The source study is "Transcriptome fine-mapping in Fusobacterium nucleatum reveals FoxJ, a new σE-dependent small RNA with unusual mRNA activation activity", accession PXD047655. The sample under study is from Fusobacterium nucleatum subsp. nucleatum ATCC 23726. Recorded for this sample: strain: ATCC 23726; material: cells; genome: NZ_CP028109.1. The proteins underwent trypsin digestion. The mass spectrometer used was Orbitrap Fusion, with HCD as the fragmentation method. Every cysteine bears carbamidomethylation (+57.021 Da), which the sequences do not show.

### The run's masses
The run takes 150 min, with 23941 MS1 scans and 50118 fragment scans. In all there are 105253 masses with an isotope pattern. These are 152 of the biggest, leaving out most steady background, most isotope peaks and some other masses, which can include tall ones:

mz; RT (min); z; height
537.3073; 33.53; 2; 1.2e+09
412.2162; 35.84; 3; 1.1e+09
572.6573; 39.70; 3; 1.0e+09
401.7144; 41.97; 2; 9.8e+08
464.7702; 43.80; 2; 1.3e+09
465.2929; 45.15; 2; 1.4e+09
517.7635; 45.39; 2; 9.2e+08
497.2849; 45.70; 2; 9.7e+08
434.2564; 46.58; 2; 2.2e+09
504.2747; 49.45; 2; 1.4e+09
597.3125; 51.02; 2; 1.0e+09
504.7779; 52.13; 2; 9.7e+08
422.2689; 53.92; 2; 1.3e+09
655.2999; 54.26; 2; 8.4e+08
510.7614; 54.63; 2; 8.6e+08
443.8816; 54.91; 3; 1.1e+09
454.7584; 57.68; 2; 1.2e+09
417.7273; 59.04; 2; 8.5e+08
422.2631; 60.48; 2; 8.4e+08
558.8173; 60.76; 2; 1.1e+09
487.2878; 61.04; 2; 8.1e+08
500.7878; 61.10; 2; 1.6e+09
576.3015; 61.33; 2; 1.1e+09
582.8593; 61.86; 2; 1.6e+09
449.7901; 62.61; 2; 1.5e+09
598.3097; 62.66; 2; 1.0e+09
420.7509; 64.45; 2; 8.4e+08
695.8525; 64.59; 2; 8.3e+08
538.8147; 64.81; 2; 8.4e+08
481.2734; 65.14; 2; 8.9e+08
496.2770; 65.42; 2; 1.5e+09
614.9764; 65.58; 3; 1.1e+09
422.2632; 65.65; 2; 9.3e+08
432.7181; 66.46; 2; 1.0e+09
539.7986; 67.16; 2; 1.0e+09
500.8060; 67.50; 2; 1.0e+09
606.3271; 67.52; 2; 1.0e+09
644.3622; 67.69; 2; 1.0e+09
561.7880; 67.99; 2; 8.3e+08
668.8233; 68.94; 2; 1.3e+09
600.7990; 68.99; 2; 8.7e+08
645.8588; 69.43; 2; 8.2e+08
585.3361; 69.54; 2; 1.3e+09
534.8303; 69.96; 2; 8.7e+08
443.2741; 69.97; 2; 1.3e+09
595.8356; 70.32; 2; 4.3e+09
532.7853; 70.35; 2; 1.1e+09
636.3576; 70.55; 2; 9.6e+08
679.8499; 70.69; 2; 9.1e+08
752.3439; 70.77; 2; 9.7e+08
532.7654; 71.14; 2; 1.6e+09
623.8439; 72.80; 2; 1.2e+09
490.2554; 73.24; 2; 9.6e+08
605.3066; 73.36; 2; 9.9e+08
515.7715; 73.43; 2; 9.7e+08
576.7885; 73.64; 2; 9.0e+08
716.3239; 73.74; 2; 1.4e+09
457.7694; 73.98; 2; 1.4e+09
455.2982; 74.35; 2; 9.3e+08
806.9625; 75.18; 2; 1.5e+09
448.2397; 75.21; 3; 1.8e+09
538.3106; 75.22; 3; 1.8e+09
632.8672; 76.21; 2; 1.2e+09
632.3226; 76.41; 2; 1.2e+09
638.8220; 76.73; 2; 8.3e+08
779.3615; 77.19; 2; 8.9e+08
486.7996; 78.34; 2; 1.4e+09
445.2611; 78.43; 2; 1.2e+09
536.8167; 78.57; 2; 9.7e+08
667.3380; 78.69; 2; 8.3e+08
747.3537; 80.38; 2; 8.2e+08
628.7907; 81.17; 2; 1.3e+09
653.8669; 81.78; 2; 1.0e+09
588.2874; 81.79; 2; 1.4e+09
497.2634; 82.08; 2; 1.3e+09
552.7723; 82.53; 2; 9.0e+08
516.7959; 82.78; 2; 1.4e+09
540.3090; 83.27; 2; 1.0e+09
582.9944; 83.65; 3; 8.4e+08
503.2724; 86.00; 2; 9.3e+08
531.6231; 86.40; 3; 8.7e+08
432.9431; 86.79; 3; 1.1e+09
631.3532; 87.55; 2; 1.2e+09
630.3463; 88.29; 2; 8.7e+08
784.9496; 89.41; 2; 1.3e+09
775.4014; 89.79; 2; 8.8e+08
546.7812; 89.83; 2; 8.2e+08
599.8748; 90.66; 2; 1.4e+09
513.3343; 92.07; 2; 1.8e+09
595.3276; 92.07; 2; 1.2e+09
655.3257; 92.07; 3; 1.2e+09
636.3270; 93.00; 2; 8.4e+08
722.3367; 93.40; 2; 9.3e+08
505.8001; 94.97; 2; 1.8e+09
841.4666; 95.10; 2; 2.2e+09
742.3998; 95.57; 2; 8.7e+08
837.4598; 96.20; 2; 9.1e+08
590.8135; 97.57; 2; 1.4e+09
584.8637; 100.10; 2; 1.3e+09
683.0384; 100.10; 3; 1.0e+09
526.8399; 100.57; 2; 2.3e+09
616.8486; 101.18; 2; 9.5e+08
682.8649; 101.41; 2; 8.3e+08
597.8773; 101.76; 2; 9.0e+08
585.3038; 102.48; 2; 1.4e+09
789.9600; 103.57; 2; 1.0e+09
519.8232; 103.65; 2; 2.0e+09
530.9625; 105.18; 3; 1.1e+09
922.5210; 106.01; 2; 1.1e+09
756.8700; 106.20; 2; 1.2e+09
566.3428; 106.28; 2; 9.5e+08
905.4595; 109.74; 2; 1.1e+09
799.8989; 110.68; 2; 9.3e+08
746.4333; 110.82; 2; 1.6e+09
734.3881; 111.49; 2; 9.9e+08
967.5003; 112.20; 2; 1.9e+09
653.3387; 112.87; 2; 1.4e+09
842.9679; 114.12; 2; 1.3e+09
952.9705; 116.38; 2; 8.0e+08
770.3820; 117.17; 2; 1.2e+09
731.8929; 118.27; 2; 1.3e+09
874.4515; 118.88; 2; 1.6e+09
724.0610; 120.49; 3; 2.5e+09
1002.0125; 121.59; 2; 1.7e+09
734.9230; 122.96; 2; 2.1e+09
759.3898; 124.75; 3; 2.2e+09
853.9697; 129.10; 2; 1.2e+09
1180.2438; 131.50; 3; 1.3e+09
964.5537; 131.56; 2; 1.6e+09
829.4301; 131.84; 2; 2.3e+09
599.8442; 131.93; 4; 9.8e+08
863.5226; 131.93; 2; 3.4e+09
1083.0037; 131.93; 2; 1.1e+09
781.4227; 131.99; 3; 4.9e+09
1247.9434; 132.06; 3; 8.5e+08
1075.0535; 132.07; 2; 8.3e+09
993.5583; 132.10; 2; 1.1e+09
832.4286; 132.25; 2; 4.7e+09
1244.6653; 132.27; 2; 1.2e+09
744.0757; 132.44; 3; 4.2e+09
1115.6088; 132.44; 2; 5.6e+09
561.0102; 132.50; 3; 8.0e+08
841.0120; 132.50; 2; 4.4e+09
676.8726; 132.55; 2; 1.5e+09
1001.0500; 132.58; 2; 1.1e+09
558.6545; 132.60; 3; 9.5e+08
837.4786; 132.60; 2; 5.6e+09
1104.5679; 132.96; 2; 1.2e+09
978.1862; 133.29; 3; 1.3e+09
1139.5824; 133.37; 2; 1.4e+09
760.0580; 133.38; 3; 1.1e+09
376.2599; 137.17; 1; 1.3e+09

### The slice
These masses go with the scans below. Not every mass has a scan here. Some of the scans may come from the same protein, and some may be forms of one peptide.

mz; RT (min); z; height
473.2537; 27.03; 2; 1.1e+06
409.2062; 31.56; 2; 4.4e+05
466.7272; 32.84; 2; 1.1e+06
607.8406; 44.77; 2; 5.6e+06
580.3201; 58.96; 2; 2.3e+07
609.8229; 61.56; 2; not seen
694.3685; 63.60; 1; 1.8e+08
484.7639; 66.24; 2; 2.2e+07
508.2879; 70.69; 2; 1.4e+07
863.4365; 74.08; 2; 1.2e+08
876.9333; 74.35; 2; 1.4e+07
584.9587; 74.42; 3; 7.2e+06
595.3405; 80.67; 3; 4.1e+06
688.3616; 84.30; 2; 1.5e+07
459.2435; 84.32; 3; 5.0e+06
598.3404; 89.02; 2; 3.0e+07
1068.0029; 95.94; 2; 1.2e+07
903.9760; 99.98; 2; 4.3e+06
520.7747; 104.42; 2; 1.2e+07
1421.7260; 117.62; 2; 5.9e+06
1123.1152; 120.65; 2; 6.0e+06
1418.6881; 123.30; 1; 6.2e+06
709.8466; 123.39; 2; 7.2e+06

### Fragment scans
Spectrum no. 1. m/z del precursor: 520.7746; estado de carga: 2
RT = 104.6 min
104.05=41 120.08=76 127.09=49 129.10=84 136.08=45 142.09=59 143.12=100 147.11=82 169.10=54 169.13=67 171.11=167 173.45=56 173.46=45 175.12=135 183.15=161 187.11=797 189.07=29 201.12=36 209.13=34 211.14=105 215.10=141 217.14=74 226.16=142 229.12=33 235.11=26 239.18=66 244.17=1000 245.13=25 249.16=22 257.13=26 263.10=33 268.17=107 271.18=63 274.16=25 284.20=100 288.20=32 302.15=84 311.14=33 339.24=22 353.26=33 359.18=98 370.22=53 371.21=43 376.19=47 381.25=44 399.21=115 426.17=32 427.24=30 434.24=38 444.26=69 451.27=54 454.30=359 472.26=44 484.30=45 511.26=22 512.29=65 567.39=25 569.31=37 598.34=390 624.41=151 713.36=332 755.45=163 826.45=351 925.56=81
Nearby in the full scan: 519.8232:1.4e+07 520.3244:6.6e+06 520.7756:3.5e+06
Proposed sequence: DVLDFYLR
Reliability: confident, 99%
Competing matches: none
What each peak is: 120.08 (imm. F); 136.08 (imm. Y); 175.12 (y1); 187.11 (a2); 215.10 (b2); 271.18 (y2-NH3); 288.20 (y2); 376.19 (int LDF); 426.17 (int DFY); 434.24 (y3-NH3); 451.27 (y3); 598.34 (y4); 713.36 (y5); 826.45 (y6)
Probably co-isolated: IGIMGIPIPK/2 at m/z 519.82, with 147.11 (y1); 171.11 (b2); 244.17 (y2); 284.20 (b3); 454.30 (y4); 472.26 (b5); 567.39 (y5); 624.41 (y6); 755.45 (y7); 925.56 (y9)

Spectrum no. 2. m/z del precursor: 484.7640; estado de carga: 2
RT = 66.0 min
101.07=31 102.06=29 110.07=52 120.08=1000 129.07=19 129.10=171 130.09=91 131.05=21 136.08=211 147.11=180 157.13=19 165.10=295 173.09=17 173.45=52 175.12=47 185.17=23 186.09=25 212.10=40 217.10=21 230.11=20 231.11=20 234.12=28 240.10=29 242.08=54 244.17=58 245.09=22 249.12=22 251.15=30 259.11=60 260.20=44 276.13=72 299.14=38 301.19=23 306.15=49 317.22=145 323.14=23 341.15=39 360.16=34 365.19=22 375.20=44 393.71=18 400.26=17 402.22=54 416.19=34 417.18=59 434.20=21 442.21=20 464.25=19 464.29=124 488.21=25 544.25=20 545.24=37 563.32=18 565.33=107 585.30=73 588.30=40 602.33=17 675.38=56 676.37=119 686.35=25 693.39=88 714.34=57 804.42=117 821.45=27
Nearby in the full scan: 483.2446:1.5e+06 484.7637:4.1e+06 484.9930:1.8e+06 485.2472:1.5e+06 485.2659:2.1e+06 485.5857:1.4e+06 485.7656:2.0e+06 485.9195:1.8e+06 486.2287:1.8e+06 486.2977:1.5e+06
Proposed sequence: FQQTFGLK
Reliability: confident, 99%
Competing matches: none
What each peak is: 101.07 (imm. Q); 120.08 (imm. F); 129.10 (y1-H2O); 130.09 (y1-NH3); 147.11 (y1); 212.10 (int QT-H2O); 230.11 (int QT); 231.11 (int TF-H2O); 249.12 (int TF); 259.11 (b2-NH3); 260.20 (y2); 276.13 (b2); 306.15 (int TFG); 317.22 (y3); 402.22 (y7-H2O 2+); 434.20 (int QTFG); 464.29 (y4); 488.21 (b4-NH3); 565.33 (y5); 675.38 (y6-H2O); 676.37 (y6-NH3); 693.39 (y6); 804.42 (y7-NH3); 821.45 (y7)

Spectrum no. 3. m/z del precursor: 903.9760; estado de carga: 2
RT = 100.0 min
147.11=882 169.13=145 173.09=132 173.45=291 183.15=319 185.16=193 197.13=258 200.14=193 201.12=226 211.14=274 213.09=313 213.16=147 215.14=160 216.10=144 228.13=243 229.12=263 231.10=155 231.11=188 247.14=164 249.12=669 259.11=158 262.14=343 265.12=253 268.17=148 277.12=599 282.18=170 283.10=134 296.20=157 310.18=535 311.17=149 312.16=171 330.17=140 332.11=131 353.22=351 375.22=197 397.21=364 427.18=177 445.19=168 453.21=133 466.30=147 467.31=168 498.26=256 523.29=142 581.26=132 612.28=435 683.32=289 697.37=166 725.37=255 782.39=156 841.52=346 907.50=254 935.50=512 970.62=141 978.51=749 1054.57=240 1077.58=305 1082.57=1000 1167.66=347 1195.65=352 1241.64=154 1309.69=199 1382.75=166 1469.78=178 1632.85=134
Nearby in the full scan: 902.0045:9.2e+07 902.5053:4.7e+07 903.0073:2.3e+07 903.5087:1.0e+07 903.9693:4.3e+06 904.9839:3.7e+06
Proposed sequence: EYYRIPIFINTSYK
Reliability: confident, 99%
Competing matches: none
What each peak is: 147.11 (y1); 265.12 (a2); 310.18 (y2); 397.21 (y3); 498.26 (y4); 612.28 (b4); 697.37 (b11-NH3 2+); 725.37 (b5); 907.50 (a7); 935.50 (b7); 1054.57 (a8); 1082.57 (b8); 1167.66 (a9); 1195.65 (b9); 1309.69 (b10)

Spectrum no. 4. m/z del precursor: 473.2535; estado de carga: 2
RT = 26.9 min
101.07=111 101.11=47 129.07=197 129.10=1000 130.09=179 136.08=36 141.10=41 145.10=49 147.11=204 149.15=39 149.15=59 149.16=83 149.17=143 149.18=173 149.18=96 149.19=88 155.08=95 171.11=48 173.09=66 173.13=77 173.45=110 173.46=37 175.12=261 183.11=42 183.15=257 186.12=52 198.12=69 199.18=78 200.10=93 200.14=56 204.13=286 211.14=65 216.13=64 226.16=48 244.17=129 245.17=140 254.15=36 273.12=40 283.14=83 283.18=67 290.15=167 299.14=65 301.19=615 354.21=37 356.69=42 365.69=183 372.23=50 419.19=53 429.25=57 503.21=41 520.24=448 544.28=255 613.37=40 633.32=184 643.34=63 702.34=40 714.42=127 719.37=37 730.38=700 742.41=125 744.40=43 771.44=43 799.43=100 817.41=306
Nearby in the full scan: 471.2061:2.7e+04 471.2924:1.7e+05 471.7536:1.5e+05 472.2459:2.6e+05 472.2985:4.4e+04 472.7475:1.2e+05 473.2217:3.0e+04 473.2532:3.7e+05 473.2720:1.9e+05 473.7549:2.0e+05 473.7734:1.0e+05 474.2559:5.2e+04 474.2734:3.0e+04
Proposed sequence: KSPITEDR
Reliability: confident, 99%
Competing matches: none
What each peak is: 101.11 (a1); 175.12 (y1); 198.12 (b2-H2O); 216.13 (b2); 273.12 (y2-NH3); 290.15 (y2); 356.69 (y6-H2O 2+); 365.69 (y6 2+); 419.19 (y3); 503.21 (y4-NH3); 520.24 (y4); 633.32 (y5); 730.38 (y6); 817.41 (y7)

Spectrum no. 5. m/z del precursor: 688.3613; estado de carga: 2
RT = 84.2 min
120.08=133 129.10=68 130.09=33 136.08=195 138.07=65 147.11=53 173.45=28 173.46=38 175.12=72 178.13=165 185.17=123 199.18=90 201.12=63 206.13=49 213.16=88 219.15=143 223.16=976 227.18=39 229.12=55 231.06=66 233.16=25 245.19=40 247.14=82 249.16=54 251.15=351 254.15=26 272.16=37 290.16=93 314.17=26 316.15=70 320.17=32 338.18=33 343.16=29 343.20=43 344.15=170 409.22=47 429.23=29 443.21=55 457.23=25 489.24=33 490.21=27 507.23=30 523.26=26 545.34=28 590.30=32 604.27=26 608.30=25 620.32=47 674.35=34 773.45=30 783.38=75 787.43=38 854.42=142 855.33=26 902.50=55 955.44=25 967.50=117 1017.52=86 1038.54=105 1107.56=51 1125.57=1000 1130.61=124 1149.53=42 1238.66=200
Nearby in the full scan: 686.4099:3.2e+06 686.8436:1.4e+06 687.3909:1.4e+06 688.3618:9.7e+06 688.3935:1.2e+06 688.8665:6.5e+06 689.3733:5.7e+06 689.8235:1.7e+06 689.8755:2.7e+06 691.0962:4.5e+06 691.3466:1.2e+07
Proposed sequence: HISALAYLNMSR
Reliability: confident, 99%
Competing matches: none
What each peak is: 136.08 (imm. Y); 175.12 (y1); 201.12 (int IS); 223.16 (a2); 251.15 (b2); 254.15 (int ISA-H2O); 272.16 (int ISA); 320.17 (b3-H2O); 338.18 (b3); 343.20 (int SALA); 409.22 (b4); 490.21 (y4-NH3); 507.23 (y4); 620.32 (y5); 783.38 (y6); 854.42 (y7); 967.50 (y8); 1038.54 (y9); 1107.56 (y10-H2O); 1125.57 (y10); 1238.66 (y11)
Probably co-isolated: VFLDEIDRIEK/2 at m/z 688.88, with 147.11 (y1); 247.14 (b2); 545.34 (y4); 773.45 (y6); 902.50 (y7); 1017.52 (y8); 1130.61 (y9)

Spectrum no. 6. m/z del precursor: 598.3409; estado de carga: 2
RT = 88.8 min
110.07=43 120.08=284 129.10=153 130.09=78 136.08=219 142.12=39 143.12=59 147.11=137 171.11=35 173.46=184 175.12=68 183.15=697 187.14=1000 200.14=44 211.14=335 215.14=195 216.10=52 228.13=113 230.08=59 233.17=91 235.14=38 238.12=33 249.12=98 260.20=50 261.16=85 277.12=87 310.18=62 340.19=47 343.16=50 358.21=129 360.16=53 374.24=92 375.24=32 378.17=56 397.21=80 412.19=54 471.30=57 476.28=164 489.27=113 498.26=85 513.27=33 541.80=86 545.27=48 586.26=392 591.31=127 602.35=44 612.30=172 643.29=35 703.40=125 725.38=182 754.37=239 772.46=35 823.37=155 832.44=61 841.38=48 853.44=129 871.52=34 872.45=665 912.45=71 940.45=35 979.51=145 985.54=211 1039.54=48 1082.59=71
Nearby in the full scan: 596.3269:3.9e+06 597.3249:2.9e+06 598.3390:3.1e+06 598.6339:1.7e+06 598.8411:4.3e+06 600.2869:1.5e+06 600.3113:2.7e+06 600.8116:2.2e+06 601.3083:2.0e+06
Compared with scan 3, this peptide measures about 611.27 Da lighter. Recurring here: that scan's y1, y2, y3 and y4. Shifted by that mass: scan 3's b8 to 471.30 (b4 here).
Proposed sequence: IPIFINTSYK
Reliability: confident, 99%
Competing matches: none
What each peak is: 120.08 (imm. F); 129.10 (y1-H2O); 130.09 (y1-NH3); 136.08 (imm. Y); 147.11 (y1); 183.15 (a2); 200.14 (int IN-CO); 211.14 (b2); 216.10 (int NT); 228.13 (int IN); 233.17 (int IF-CO); 261.16 (int IF); 310.18 (y2); 358.21 (int PIF); 397.21 (y3); 471.30 (b4); 498.26 (y4); 541.80 (y9 2+); 612.30 (y5); 725.38 (y6); 872.45 (y7); 985.54 (y8); 1082.59 (y9)
Probably co-isolated: TIFETIDNIK/2 at m/z 597.32, with 215.14 (b2); 260.20 (y2); 374.24 (y3); 489.27 (y4); 602.35 (y5); 703.40 (y6); 832.44 (y7); 979.51 (y8)

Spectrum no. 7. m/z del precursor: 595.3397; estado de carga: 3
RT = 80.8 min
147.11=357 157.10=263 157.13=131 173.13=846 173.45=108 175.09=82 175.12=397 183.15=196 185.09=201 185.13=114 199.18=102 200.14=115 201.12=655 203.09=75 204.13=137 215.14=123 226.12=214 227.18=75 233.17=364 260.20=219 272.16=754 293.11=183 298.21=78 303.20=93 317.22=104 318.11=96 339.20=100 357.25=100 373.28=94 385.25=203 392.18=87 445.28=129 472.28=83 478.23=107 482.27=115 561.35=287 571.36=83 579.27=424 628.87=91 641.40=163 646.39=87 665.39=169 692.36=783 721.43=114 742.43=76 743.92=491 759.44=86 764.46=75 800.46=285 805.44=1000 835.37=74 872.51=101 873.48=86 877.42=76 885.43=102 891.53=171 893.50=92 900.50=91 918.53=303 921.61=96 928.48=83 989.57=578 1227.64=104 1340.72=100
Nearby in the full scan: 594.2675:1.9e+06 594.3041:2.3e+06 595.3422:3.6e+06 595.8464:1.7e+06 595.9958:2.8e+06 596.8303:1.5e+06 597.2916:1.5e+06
Proposed sequence: SPITEDRIITNVGAGLK
Reliability: fairly confident, 90%
Competing matches: none
What each peak is: 147.11 (y1); 157.10 (a2); 185.09 (b2); 260.20 (y2); 317.22 (y3); 445.28 (y5); 571.36 (y11 2+); 628.87 (y12 2+); 743.92 (y14 2+); 759.44 (y8); 800.46 (y15 2+)
Probably co-isolated: SNKVDNTEEVYEILK/3 at m/z 594.31, with 373.28 (y3); 665.39 (y5); 764.46 (y6); 893.50 (y7)

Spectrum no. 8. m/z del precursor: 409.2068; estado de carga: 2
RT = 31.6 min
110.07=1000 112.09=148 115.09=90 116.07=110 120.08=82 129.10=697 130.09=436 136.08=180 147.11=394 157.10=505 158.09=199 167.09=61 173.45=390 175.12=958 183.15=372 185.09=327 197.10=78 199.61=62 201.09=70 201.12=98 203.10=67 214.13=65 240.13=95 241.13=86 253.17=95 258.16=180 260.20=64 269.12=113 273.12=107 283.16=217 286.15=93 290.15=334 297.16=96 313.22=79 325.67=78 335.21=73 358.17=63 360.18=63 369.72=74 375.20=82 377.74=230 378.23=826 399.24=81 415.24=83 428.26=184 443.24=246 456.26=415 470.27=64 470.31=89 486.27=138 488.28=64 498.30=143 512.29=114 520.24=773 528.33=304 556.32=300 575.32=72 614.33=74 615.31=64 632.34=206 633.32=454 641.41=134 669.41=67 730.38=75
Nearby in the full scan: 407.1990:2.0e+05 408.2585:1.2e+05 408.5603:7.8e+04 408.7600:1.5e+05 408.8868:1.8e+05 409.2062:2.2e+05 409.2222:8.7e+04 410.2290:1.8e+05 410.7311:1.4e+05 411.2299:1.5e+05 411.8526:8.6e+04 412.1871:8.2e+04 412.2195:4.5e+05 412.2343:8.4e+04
Against scan 4, this peptide measures about 128.09 Da lighter. Shared peaks include that scan's y1, y2, y4, y5 and y6.
Proposed sequence: SPITEDR
Reliability: confident, 99%
Competing matches: none
What each peak is: 112.09 (imm. R-NH3); 157.10 (a2); 158.09 (y1-NH3); 175.12 (y1); 185.09 (b2); 273.12 (y2-NH3); 290.15 (y2); 520.24 (y4); 615.31 (y5-H2O); 633.32 (y5); 730.38 (y6)
Probably co-isolated: RELGHGSLAER/3 at m/z 408.89, with 286.15 (b2); 375.20 (y3); 399.24 (b3); 456.26 (b4); 488.28 (y4); 575.32 (y5); 632.34 (y6)

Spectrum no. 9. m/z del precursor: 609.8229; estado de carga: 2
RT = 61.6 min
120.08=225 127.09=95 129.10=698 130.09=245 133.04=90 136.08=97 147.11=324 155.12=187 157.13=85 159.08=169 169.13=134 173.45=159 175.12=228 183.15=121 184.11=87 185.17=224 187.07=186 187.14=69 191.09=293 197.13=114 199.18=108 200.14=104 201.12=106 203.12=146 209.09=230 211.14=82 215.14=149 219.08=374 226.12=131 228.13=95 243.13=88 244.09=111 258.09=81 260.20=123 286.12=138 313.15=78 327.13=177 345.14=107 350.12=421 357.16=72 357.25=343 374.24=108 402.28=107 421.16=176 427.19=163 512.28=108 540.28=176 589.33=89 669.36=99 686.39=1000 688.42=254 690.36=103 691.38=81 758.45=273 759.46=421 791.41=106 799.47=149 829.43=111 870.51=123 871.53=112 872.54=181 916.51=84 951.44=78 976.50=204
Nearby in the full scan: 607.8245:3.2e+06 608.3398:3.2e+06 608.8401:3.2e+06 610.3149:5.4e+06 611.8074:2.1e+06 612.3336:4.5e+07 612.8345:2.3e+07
Proposed sequence: NKFDDIEPIK
Reliability: fairly confident, 90%
Competing matches: none
What each peak is: 120.08 (imm. F); 129.10 (y1-H2O); 130.09 (y1-NH3); 147.11 (y1); 226.12 (b2-NH3); 260.20 (y2); 357.25 (y3); 829.43 (y7); 976.50 (y8)
Probably co-isolated: DAGTIAGLDVKR/2 at m/z 608.34, with 175.12 (y1); 187.07 (b2); 244.09 (b3); 345.14 (b4); 402.28 (y3); 758.45 (y7)

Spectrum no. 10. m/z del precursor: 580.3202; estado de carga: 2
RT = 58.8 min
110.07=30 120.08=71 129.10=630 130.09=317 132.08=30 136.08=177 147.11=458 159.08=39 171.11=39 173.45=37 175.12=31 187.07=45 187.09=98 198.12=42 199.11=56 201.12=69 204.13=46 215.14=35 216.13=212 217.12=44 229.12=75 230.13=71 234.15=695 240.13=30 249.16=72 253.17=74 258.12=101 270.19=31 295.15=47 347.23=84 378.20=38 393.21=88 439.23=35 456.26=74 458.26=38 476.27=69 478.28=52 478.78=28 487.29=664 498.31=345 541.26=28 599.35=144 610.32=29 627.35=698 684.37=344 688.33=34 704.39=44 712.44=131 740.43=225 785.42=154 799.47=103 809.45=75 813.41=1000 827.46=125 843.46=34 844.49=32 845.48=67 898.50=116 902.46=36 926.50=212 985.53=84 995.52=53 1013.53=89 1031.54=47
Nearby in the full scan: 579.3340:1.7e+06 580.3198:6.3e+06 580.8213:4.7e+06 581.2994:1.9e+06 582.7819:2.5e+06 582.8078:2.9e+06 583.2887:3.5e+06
Proposed sequence: ADIRIDEISK
Reliability: confident, 99%
Competing matches: none
What each peak is: 129.10 (y1-H2O); 130.09 (y1-NH3); 147.11 (y1); 159.08 (a2); 187.07 (b2); 201.12 (int IS); 216.13 (y2-H2O); 217.12 (y2-NH3); 229.12 (int DI); 234.15 (y2); 270.19 (int IR); 347.23 (y3); 439.23 (b4-NH3); 456.26 (b4); 458.26 (y4-H2O); 476.27 (y4); 478.28 (y8-H2O 2+); 478.78 (y8-NH3 2+); 487.29 (y8 2+); 498.31 (int DIRI); 684.37 (b6); 704.39 (y6); 785.42 (a7); 813.41 (b7); 843.46 (y7-NH3); 898.50 (a8); 926.50 (b8); 985.53 (a9); 995.52 (b9-H2O); 1013.53 (b9)

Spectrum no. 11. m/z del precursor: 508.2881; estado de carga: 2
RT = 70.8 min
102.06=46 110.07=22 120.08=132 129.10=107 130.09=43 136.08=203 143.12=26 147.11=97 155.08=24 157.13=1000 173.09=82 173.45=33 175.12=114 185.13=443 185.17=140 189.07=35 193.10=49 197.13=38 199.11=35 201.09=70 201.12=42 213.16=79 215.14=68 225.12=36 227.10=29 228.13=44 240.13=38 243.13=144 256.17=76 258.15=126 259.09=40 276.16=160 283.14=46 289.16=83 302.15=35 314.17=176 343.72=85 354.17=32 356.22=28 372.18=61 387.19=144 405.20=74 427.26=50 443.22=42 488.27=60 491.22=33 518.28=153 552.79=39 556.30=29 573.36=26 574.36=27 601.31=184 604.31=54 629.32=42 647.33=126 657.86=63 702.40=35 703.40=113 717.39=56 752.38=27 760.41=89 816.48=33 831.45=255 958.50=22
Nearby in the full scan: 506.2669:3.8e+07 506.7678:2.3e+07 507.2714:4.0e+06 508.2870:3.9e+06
Proposed sequence: AIALELEEK
Reliability: confident, 99%
Competing matches: none
What each peak is: 102.06 (imm. E); 129.10 (y1-H2O); 130.09 (y1-NH3); 147.11 (y1); 157.13 (a2); 185.13 (b2); 215.14 (int LE-CO); 225.12 (int LE-H2O); 243.13 (int LE); 256.17 (b3); 258.15 (y2-H2O); 259.09 (int EE); 276.16 (y2); 314.17 (int ALE); 354.17 (int ELE-H2O); 356.22 (int LEL); 372.18 (int ELE); 387.19 (y3-H2O); 405.20 (y3); 427.26 (int IALE); 518.28 (y4); 629.32 (y5-H2O); 647.33 (y5); 760.41 (y6); 831.45 (y7)

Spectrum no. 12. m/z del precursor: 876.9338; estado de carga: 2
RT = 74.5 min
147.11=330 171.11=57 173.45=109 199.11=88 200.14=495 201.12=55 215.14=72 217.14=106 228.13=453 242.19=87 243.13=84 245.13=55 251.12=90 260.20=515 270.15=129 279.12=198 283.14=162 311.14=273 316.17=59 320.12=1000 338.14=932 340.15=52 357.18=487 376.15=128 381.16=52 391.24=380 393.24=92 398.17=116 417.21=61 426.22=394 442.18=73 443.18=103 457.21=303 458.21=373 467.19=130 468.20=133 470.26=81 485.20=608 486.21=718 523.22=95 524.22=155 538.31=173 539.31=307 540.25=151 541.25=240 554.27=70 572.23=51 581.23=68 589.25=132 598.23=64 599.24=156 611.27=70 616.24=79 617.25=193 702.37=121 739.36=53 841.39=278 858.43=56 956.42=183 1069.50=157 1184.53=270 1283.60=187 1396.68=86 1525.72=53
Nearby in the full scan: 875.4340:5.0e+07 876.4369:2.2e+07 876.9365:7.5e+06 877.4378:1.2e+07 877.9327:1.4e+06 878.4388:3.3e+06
Proposed sequence: NIEIVDIDSNVDHNR
Reliability: confident, 99%
Competing matches: none
What each peak is: 200.14 (a2); 228.13 (b2); 340.15 (b3-NH3); 357.18 (b3); 426.22 (y3); 470.26 (b4); 524.22 (y4-NH3); 541.25 (y4); 841.39 (y7); 956.42 (y8); 1069.50 (y9); 1184.53 (y10); 1283.60 (y11); 1396.68 (y12); 1525.72 (y13)

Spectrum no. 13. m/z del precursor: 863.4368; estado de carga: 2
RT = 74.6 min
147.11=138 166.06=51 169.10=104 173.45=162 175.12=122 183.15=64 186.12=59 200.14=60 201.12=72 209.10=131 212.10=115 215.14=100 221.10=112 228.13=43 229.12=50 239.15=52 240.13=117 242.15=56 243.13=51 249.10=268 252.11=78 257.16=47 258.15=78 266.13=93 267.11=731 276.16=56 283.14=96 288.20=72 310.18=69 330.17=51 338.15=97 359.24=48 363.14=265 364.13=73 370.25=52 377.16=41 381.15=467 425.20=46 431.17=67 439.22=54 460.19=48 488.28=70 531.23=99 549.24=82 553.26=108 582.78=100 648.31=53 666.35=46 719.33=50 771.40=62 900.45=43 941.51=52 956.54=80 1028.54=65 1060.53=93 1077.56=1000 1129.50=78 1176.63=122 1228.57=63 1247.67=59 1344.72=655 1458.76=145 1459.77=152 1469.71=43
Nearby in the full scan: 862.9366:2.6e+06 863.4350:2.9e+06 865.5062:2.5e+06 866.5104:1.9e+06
Proposed sequence: KQIQVSMNMINYEK
Reliability: fairly confident, 90%
Competing matches: none
What each peak is: 147.11 (y1); 239.15 (b2-H2O); 240.13 (b2-NH3); 257.16 (b2); 258.15 (y2-H2O); 276.16 (y2); 370.25 (b3); 439.22 (y3); 553.26 (y4); 666.35 (y5); 1060.53 (b9); 1129.50 (y9); 1228.57 (y10); 1469.71 (y12)
Probably co-isolated: EHNPAVPYTVEEIAR/2 at m/z 862.93, with 175.12 (y1); 267.11 (b2); 359.24 (y3); 381.15 (b3); 488.28 (y4); 549.24 (b5); 648.31 (b6); 1077.56 (y9); 1176.63 (y10); 1247.67 (y11); 1344.72 (y12); 1458.76 (y13)

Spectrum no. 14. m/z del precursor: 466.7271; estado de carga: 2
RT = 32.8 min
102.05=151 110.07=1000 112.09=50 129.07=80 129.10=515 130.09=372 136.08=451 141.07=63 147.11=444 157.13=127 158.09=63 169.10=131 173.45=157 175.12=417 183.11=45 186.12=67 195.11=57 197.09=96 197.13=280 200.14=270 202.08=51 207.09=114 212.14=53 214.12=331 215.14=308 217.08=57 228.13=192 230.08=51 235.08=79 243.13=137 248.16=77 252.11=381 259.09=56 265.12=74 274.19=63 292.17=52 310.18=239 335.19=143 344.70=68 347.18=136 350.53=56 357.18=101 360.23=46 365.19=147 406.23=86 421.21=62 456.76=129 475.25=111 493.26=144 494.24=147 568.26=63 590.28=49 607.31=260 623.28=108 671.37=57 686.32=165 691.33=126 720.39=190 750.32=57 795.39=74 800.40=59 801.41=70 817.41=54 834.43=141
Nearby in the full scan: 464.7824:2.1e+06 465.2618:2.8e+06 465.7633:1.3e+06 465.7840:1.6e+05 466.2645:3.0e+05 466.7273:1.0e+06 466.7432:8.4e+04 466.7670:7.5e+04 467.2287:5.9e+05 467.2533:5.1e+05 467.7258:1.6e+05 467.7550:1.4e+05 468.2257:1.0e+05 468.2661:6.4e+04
Proposed sequence: HNIEEYK
Reliability: fairly confident, 95%
Competing matches: none
What each peak is: 102.05 (imm. E); 110.07 (imm. H); 129.10 (y1-H2O); 130.09 (y1-NH3); 136.08 (imm. Y); 147.11 (y1); 235.08 (b2-NH3); 252.11 (b2); 292.17 (y2-H2O); 310.18 (y2); 347.18 (b3-H2O); 357.18 (int NIE); 365.19 (b3); 421.21 (y3-H2O); 494.24 (b4); 568.26 (y4); 623.28 (b5); 795.39 (y6)
Probably co-isolated: VNINSASTK/2 at m/z 467.25, with 214.12 (b2); 248.16 (y2); 335.19 (y3); 406.23 (y4); 493.26 (y5); 607.31 (y6); 720.39 (y7); 834.43 (y8)

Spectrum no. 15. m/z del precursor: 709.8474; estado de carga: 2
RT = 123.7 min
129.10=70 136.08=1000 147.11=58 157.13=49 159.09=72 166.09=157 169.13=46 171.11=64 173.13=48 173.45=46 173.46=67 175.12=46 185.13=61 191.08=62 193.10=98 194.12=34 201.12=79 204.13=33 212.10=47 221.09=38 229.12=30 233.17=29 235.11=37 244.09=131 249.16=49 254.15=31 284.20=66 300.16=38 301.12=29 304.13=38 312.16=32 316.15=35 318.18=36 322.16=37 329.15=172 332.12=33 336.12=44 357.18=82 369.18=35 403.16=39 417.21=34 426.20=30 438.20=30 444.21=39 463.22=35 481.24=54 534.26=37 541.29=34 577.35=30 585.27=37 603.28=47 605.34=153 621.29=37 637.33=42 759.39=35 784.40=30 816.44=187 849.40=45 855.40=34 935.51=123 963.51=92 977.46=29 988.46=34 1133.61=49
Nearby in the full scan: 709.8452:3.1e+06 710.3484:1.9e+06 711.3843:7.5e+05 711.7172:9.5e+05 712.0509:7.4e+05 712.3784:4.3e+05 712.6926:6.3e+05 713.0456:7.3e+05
Proposed sequence: IADSFSLDQIYF
Reliability: confident, 99%
Competing matches: none
What each peak is: 136.08 (imm. Y); 157.13 (a2); 166.09 (y1); 185.13 (b2); 300.16 (b3); 316.15 (int SLD); 329.15 (y2); 357.18 (int LDQ); 369.18 (b4-H2O); 444.21 (int SLDQ); 463.22 (int FSLD); 534.26 (b5); 603.28 (b6-H2O); 621.29 (b6); 849.40 (b8); 977.46 (b9)

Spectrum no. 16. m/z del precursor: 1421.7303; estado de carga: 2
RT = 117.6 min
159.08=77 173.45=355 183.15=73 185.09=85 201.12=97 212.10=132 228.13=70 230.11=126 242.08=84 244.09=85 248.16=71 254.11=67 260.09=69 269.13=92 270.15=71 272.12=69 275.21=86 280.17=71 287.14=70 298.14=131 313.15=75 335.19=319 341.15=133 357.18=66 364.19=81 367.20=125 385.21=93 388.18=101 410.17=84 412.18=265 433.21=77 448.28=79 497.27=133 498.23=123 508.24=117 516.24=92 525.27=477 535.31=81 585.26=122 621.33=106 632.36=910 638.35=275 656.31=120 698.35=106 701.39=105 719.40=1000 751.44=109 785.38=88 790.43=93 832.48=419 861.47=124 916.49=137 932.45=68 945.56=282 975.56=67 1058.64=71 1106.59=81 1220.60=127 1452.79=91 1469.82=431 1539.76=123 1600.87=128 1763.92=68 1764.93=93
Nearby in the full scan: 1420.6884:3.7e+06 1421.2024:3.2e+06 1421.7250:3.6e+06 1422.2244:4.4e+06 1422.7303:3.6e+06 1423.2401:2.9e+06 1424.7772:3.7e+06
Proposed sequence: GTQTGASLSYLYMPAENIIISPSISTK
Reliability: confident, 99%
Competing matches: none
What each peak is: 159.08 (b2); 185.09 (int SP); 201.12 (int SL); 212.10 (int TQ-H2O); 228.13 (int NI); 230.11 (int TQ); 244.09 (int EN); 248.16 (y2); 254.11 (int SPS-H2O); 269.13 (b3-H2O); 272.12 (int SPS); 287.14 (b3); 298.14 (int PAE); 335.19 (y3); 357.18 (int ENI); 364.19 (int LSY); 385.21 (int ISPS); 388.18 (b4); 412.18 (int PAEN); 448.28 (y4); 498.23 (b6-H2O); 516.24 (b6); 525.27 (int PAENI); 535.31 (y5); 585.26 (b7-H2O); 632.36 (y6); 638.35 (int PAENII); 698.35 (b8-H2O); 701.39 (y7-H2O); 719.40 (y7); 785.38 (b9-H2O); 832.48 (y8); 945.56 (y9); 1058.64 (y10); 1452.79 (y14-NH3); 1469.82 (y14); 1600.87 (y15); 1763.92 (y16); 1764.93 (y16 iso1)

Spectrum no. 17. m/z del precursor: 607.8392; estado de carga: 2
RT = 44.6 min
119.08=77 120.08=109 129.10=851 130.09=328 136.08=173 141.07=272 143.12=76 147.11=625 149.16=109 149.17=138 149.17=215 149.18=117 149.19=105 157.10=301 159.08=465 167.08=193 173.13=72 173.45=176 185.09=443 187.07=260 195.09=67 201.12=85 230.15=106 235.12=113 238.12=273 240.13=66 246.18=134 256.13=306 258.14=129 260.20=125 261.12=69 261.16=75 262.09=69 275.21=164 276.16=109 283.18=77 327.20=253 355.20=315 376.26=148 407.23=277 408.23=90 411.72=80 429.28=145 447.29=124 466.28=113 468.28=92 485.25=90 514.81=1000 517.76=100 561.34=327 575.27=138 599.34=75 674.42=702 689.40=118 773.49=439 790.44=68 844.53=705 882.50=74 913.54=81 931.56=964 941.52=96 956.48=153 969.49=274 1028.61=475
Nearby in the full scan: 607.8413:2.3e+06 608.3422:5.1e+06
Proposed sequence: GEPSAVLNATKK
Reliability: confident, 99%
Competing matches: none
What each peak is: 129.10 (y1-H2O); 130.09 (y1-NH3); 147.11 (y1); 157.10 (int PS-CO); 159.08 (a2); 167.08 (int PS-H2O); 185.09 (int PS); 187.07 (b2); 230.15 (int TK); 240.13 (int SAV-H2O); 256.13 (a3); 258.14 (int SAV); 275.21 (y2); 327.20 (int VLN); 355.20 (int PSAV); 376.26 (y3); 429.28 (y4-H2O); 447.29 (y4); 466.28 (y9 2+); 468.28 (int PSAVL); 514.81 (y10 2+); 561.34 (y5); 674.42 (y6); 773.49 (y7); 844.53 (y8); 913.54 (y9-H2O); 931.56 (y9); 1028.61 (y10)

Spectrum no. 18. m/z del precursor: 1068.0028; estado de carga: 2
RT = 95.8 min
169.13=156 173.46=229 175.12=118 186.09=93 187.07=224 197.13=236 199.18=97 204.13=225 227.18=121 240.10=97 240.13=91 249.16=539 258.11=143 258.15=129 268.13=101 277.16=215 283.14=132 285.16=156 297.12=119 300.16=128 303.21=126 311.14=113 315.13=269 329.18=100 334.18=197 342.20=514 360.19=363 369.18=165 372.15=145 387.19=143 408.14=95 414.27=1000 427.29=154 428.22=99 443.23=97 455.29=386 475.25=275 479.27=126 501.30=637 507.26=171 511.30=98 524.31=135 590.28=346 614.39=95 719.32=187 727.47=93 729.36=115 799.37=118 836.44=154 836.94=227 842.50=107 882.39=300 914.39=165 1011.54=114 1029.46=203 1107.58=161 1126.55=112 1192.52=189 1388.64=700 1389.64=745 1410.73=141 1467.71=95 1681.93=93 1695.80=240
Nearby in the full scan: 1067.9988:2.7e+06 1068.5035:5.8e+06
Proposed sequence: YLGEQGVPVYFYEDAQEK
Reliability: confident, 99%
Competing matches: none
What each peak is: 249.16 (a2); 258.15 (y2-H2O); 277.16 (b2); 285.16 (int QGV); 297.12 (int GEQ-H2O); 300.16 (int LGE); 315.13 (int GEQ); 334.18 (b3); 360.19 (int PVY); 372.15 (int GEQG); 387.19 (y3-NH3); 408.14 (int YED); 428.22 (int LGEQ); 475.25 (y4); 507.26 (int PVYF); 590.28 (y5); 719.32 (y6); 729.36 (b7-H2O); 799.37 (int PVYFYE); 882.39 (y7); 1029.46 (y8); 1192.52 (y9); 1388.64 (y11); 1389.64 (y11 iso1)

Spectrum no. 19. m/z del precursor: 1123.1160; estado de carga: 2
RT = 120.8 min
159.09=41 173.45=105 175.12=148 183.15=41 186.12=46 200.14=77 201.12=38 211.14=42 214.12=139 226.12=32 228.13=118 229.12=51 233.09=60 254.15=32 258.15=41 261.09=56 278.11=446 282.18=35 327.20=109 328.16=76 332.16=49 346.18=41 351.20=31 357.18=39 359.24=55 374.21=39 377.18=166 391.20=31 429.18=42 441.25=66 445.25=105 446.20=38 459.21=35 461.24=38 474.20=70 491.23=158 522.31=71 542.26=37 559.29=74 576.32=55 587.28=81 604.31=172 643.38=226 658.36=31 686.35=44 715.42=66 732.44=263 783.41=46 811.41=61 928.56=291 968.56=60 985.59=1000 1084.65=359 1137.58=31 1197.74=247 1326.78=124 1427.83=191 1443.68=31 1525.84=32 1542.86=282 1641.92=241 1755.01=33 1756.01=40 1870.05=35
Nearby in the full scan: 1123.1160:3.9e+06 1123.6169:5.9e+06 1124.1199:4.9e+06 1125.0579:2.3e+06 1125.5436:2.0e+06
Proposed sequence: YNVNIVDTELVGPVPIYALR
Reliability: confident, 99%
Competing matches: none
What each peak is: 175.12 (y1); 183.15 (int PI-CO); 186.12 (int NV-CO); 200.14 (int NI-CO); 211.14 (int PI); 214.12 (int NV); 228.13 (int NI); 254.15 (int VGP); 261.09 (b2-NH3); 278.11 (b2); 327.20 (int VNI); 328.16 (int NVN); 351.20 (int GPVP); 359.24 (y3); 374.21 (int PIY); 377.18 (b3); 441.25 (int NVNI); 445.25 (int PIYA); 459.21 (int DTEL); 474.20 (b4-NH3); 491.23 (b4); 522.31 (y4); 576.32 (a5); 587.28 (b5-NH3); 604.31 (b5); 686.35 (b6-NH3); 715.42 (y6-NH3); 732.44 (y6); 928.56 (y8); 968.56 (y9-NH3); 985.59 (y9); 1084.65 (y10); 1197.74 (y11); 1326.78 (y12); 1427.83 (y13); 1525.84 (y14-NH3); 1542.86 (y14); 1641.92 (y15); 1755.01 (y16); 1756.01 (y16 iso1)

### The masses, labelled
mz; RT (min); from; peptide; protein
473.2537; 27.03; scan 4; KSPITEDR; Outer membrane insertion signal domain protein (D5RBV5)
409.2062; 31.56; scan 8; SPITEDR; Outer membrane insertion signal domain protein (D5RBV5)
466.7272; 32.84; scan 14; HNIEEYK; tlpA2
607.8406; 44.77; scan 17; GEPSAVLNATKK; ftcD
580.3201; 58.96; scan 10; ADIRIDEISK; Outer membrane insertion signal domain protein (D5RBV5)
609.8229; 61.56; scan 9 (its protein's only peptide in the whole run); NKFDDIEPIK; Uncharacterized protein (D5RCL3) (rests on one peptide)
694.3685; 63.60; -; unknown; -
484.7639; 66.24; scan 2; FQQTFGLK; Outer membrane insertion signal domain protein (D5RBV5)
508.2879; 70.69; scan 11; AIALELEEK; ftcD
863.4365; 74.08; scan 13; KQIQVSMNMINYEK; ftcD
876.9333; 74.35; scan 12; NIEIVDIDSNVDHNR; ftcD
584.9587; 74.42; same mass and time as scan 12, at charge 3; NIEIVDIDSNVDHNR; ftcD
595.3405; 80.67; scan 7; SPITEDRIITNVGAGLK; Outer membrane insertion signal domain protein (D5RBV5)
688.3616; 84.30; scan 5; HISALAYLNMSR; Outer membrane insertion signal domain protein (D5RBV5)
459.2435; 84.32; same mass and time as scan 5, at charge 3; HISALAYLNMSR; Outer membrane insertion signal domain protein (D5RBV5)
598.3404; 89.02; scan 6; IPIFINTSYK; Outer membrane insertion signal domain protein (D5RBV5)
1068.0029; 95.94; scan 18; YLGEQGVPVYFYEDAQEK; ftcD
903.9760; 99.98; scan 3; EYYRIPIFINTSYK; Outer membrane insertion signal domain protein (D5RBV5)
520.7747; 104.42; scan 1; DVLDFYLR; ftcD
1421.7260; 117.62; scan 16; GTQTGASLSYLYMPAENIIISPSISTK; Outer membrane insertion signal domain protein (D5RBV5)
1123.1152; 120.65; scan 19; YNVNIVDTELVGPVPIYALR; ftcD
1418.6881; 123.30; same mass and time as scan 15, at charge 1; IADSFSLDQIYF; ftcD
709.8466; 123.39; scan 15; IADSFSLDQIYF; ftcD

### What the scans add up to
- Scans 1, 11, 12, 13, 15, 17, 18 and 19: 8 peptides of glutamate formimidoyltransferase (ftcD, D5RDB8). These scans cover residues 32-46, 53-64, 114-131, 215-237 and 254-293 of its 293 residues.
- Scans 2, 3, 4, 5, 6, 7, 8, 10 and 16: 9 peptides of Outer membrane insertion signal domain protein (HMPREF0397_0690, D5RBV5). These scans cover residues 41-54, 104-121, 135-161, 208-219 and 226-243 of its 246 residues.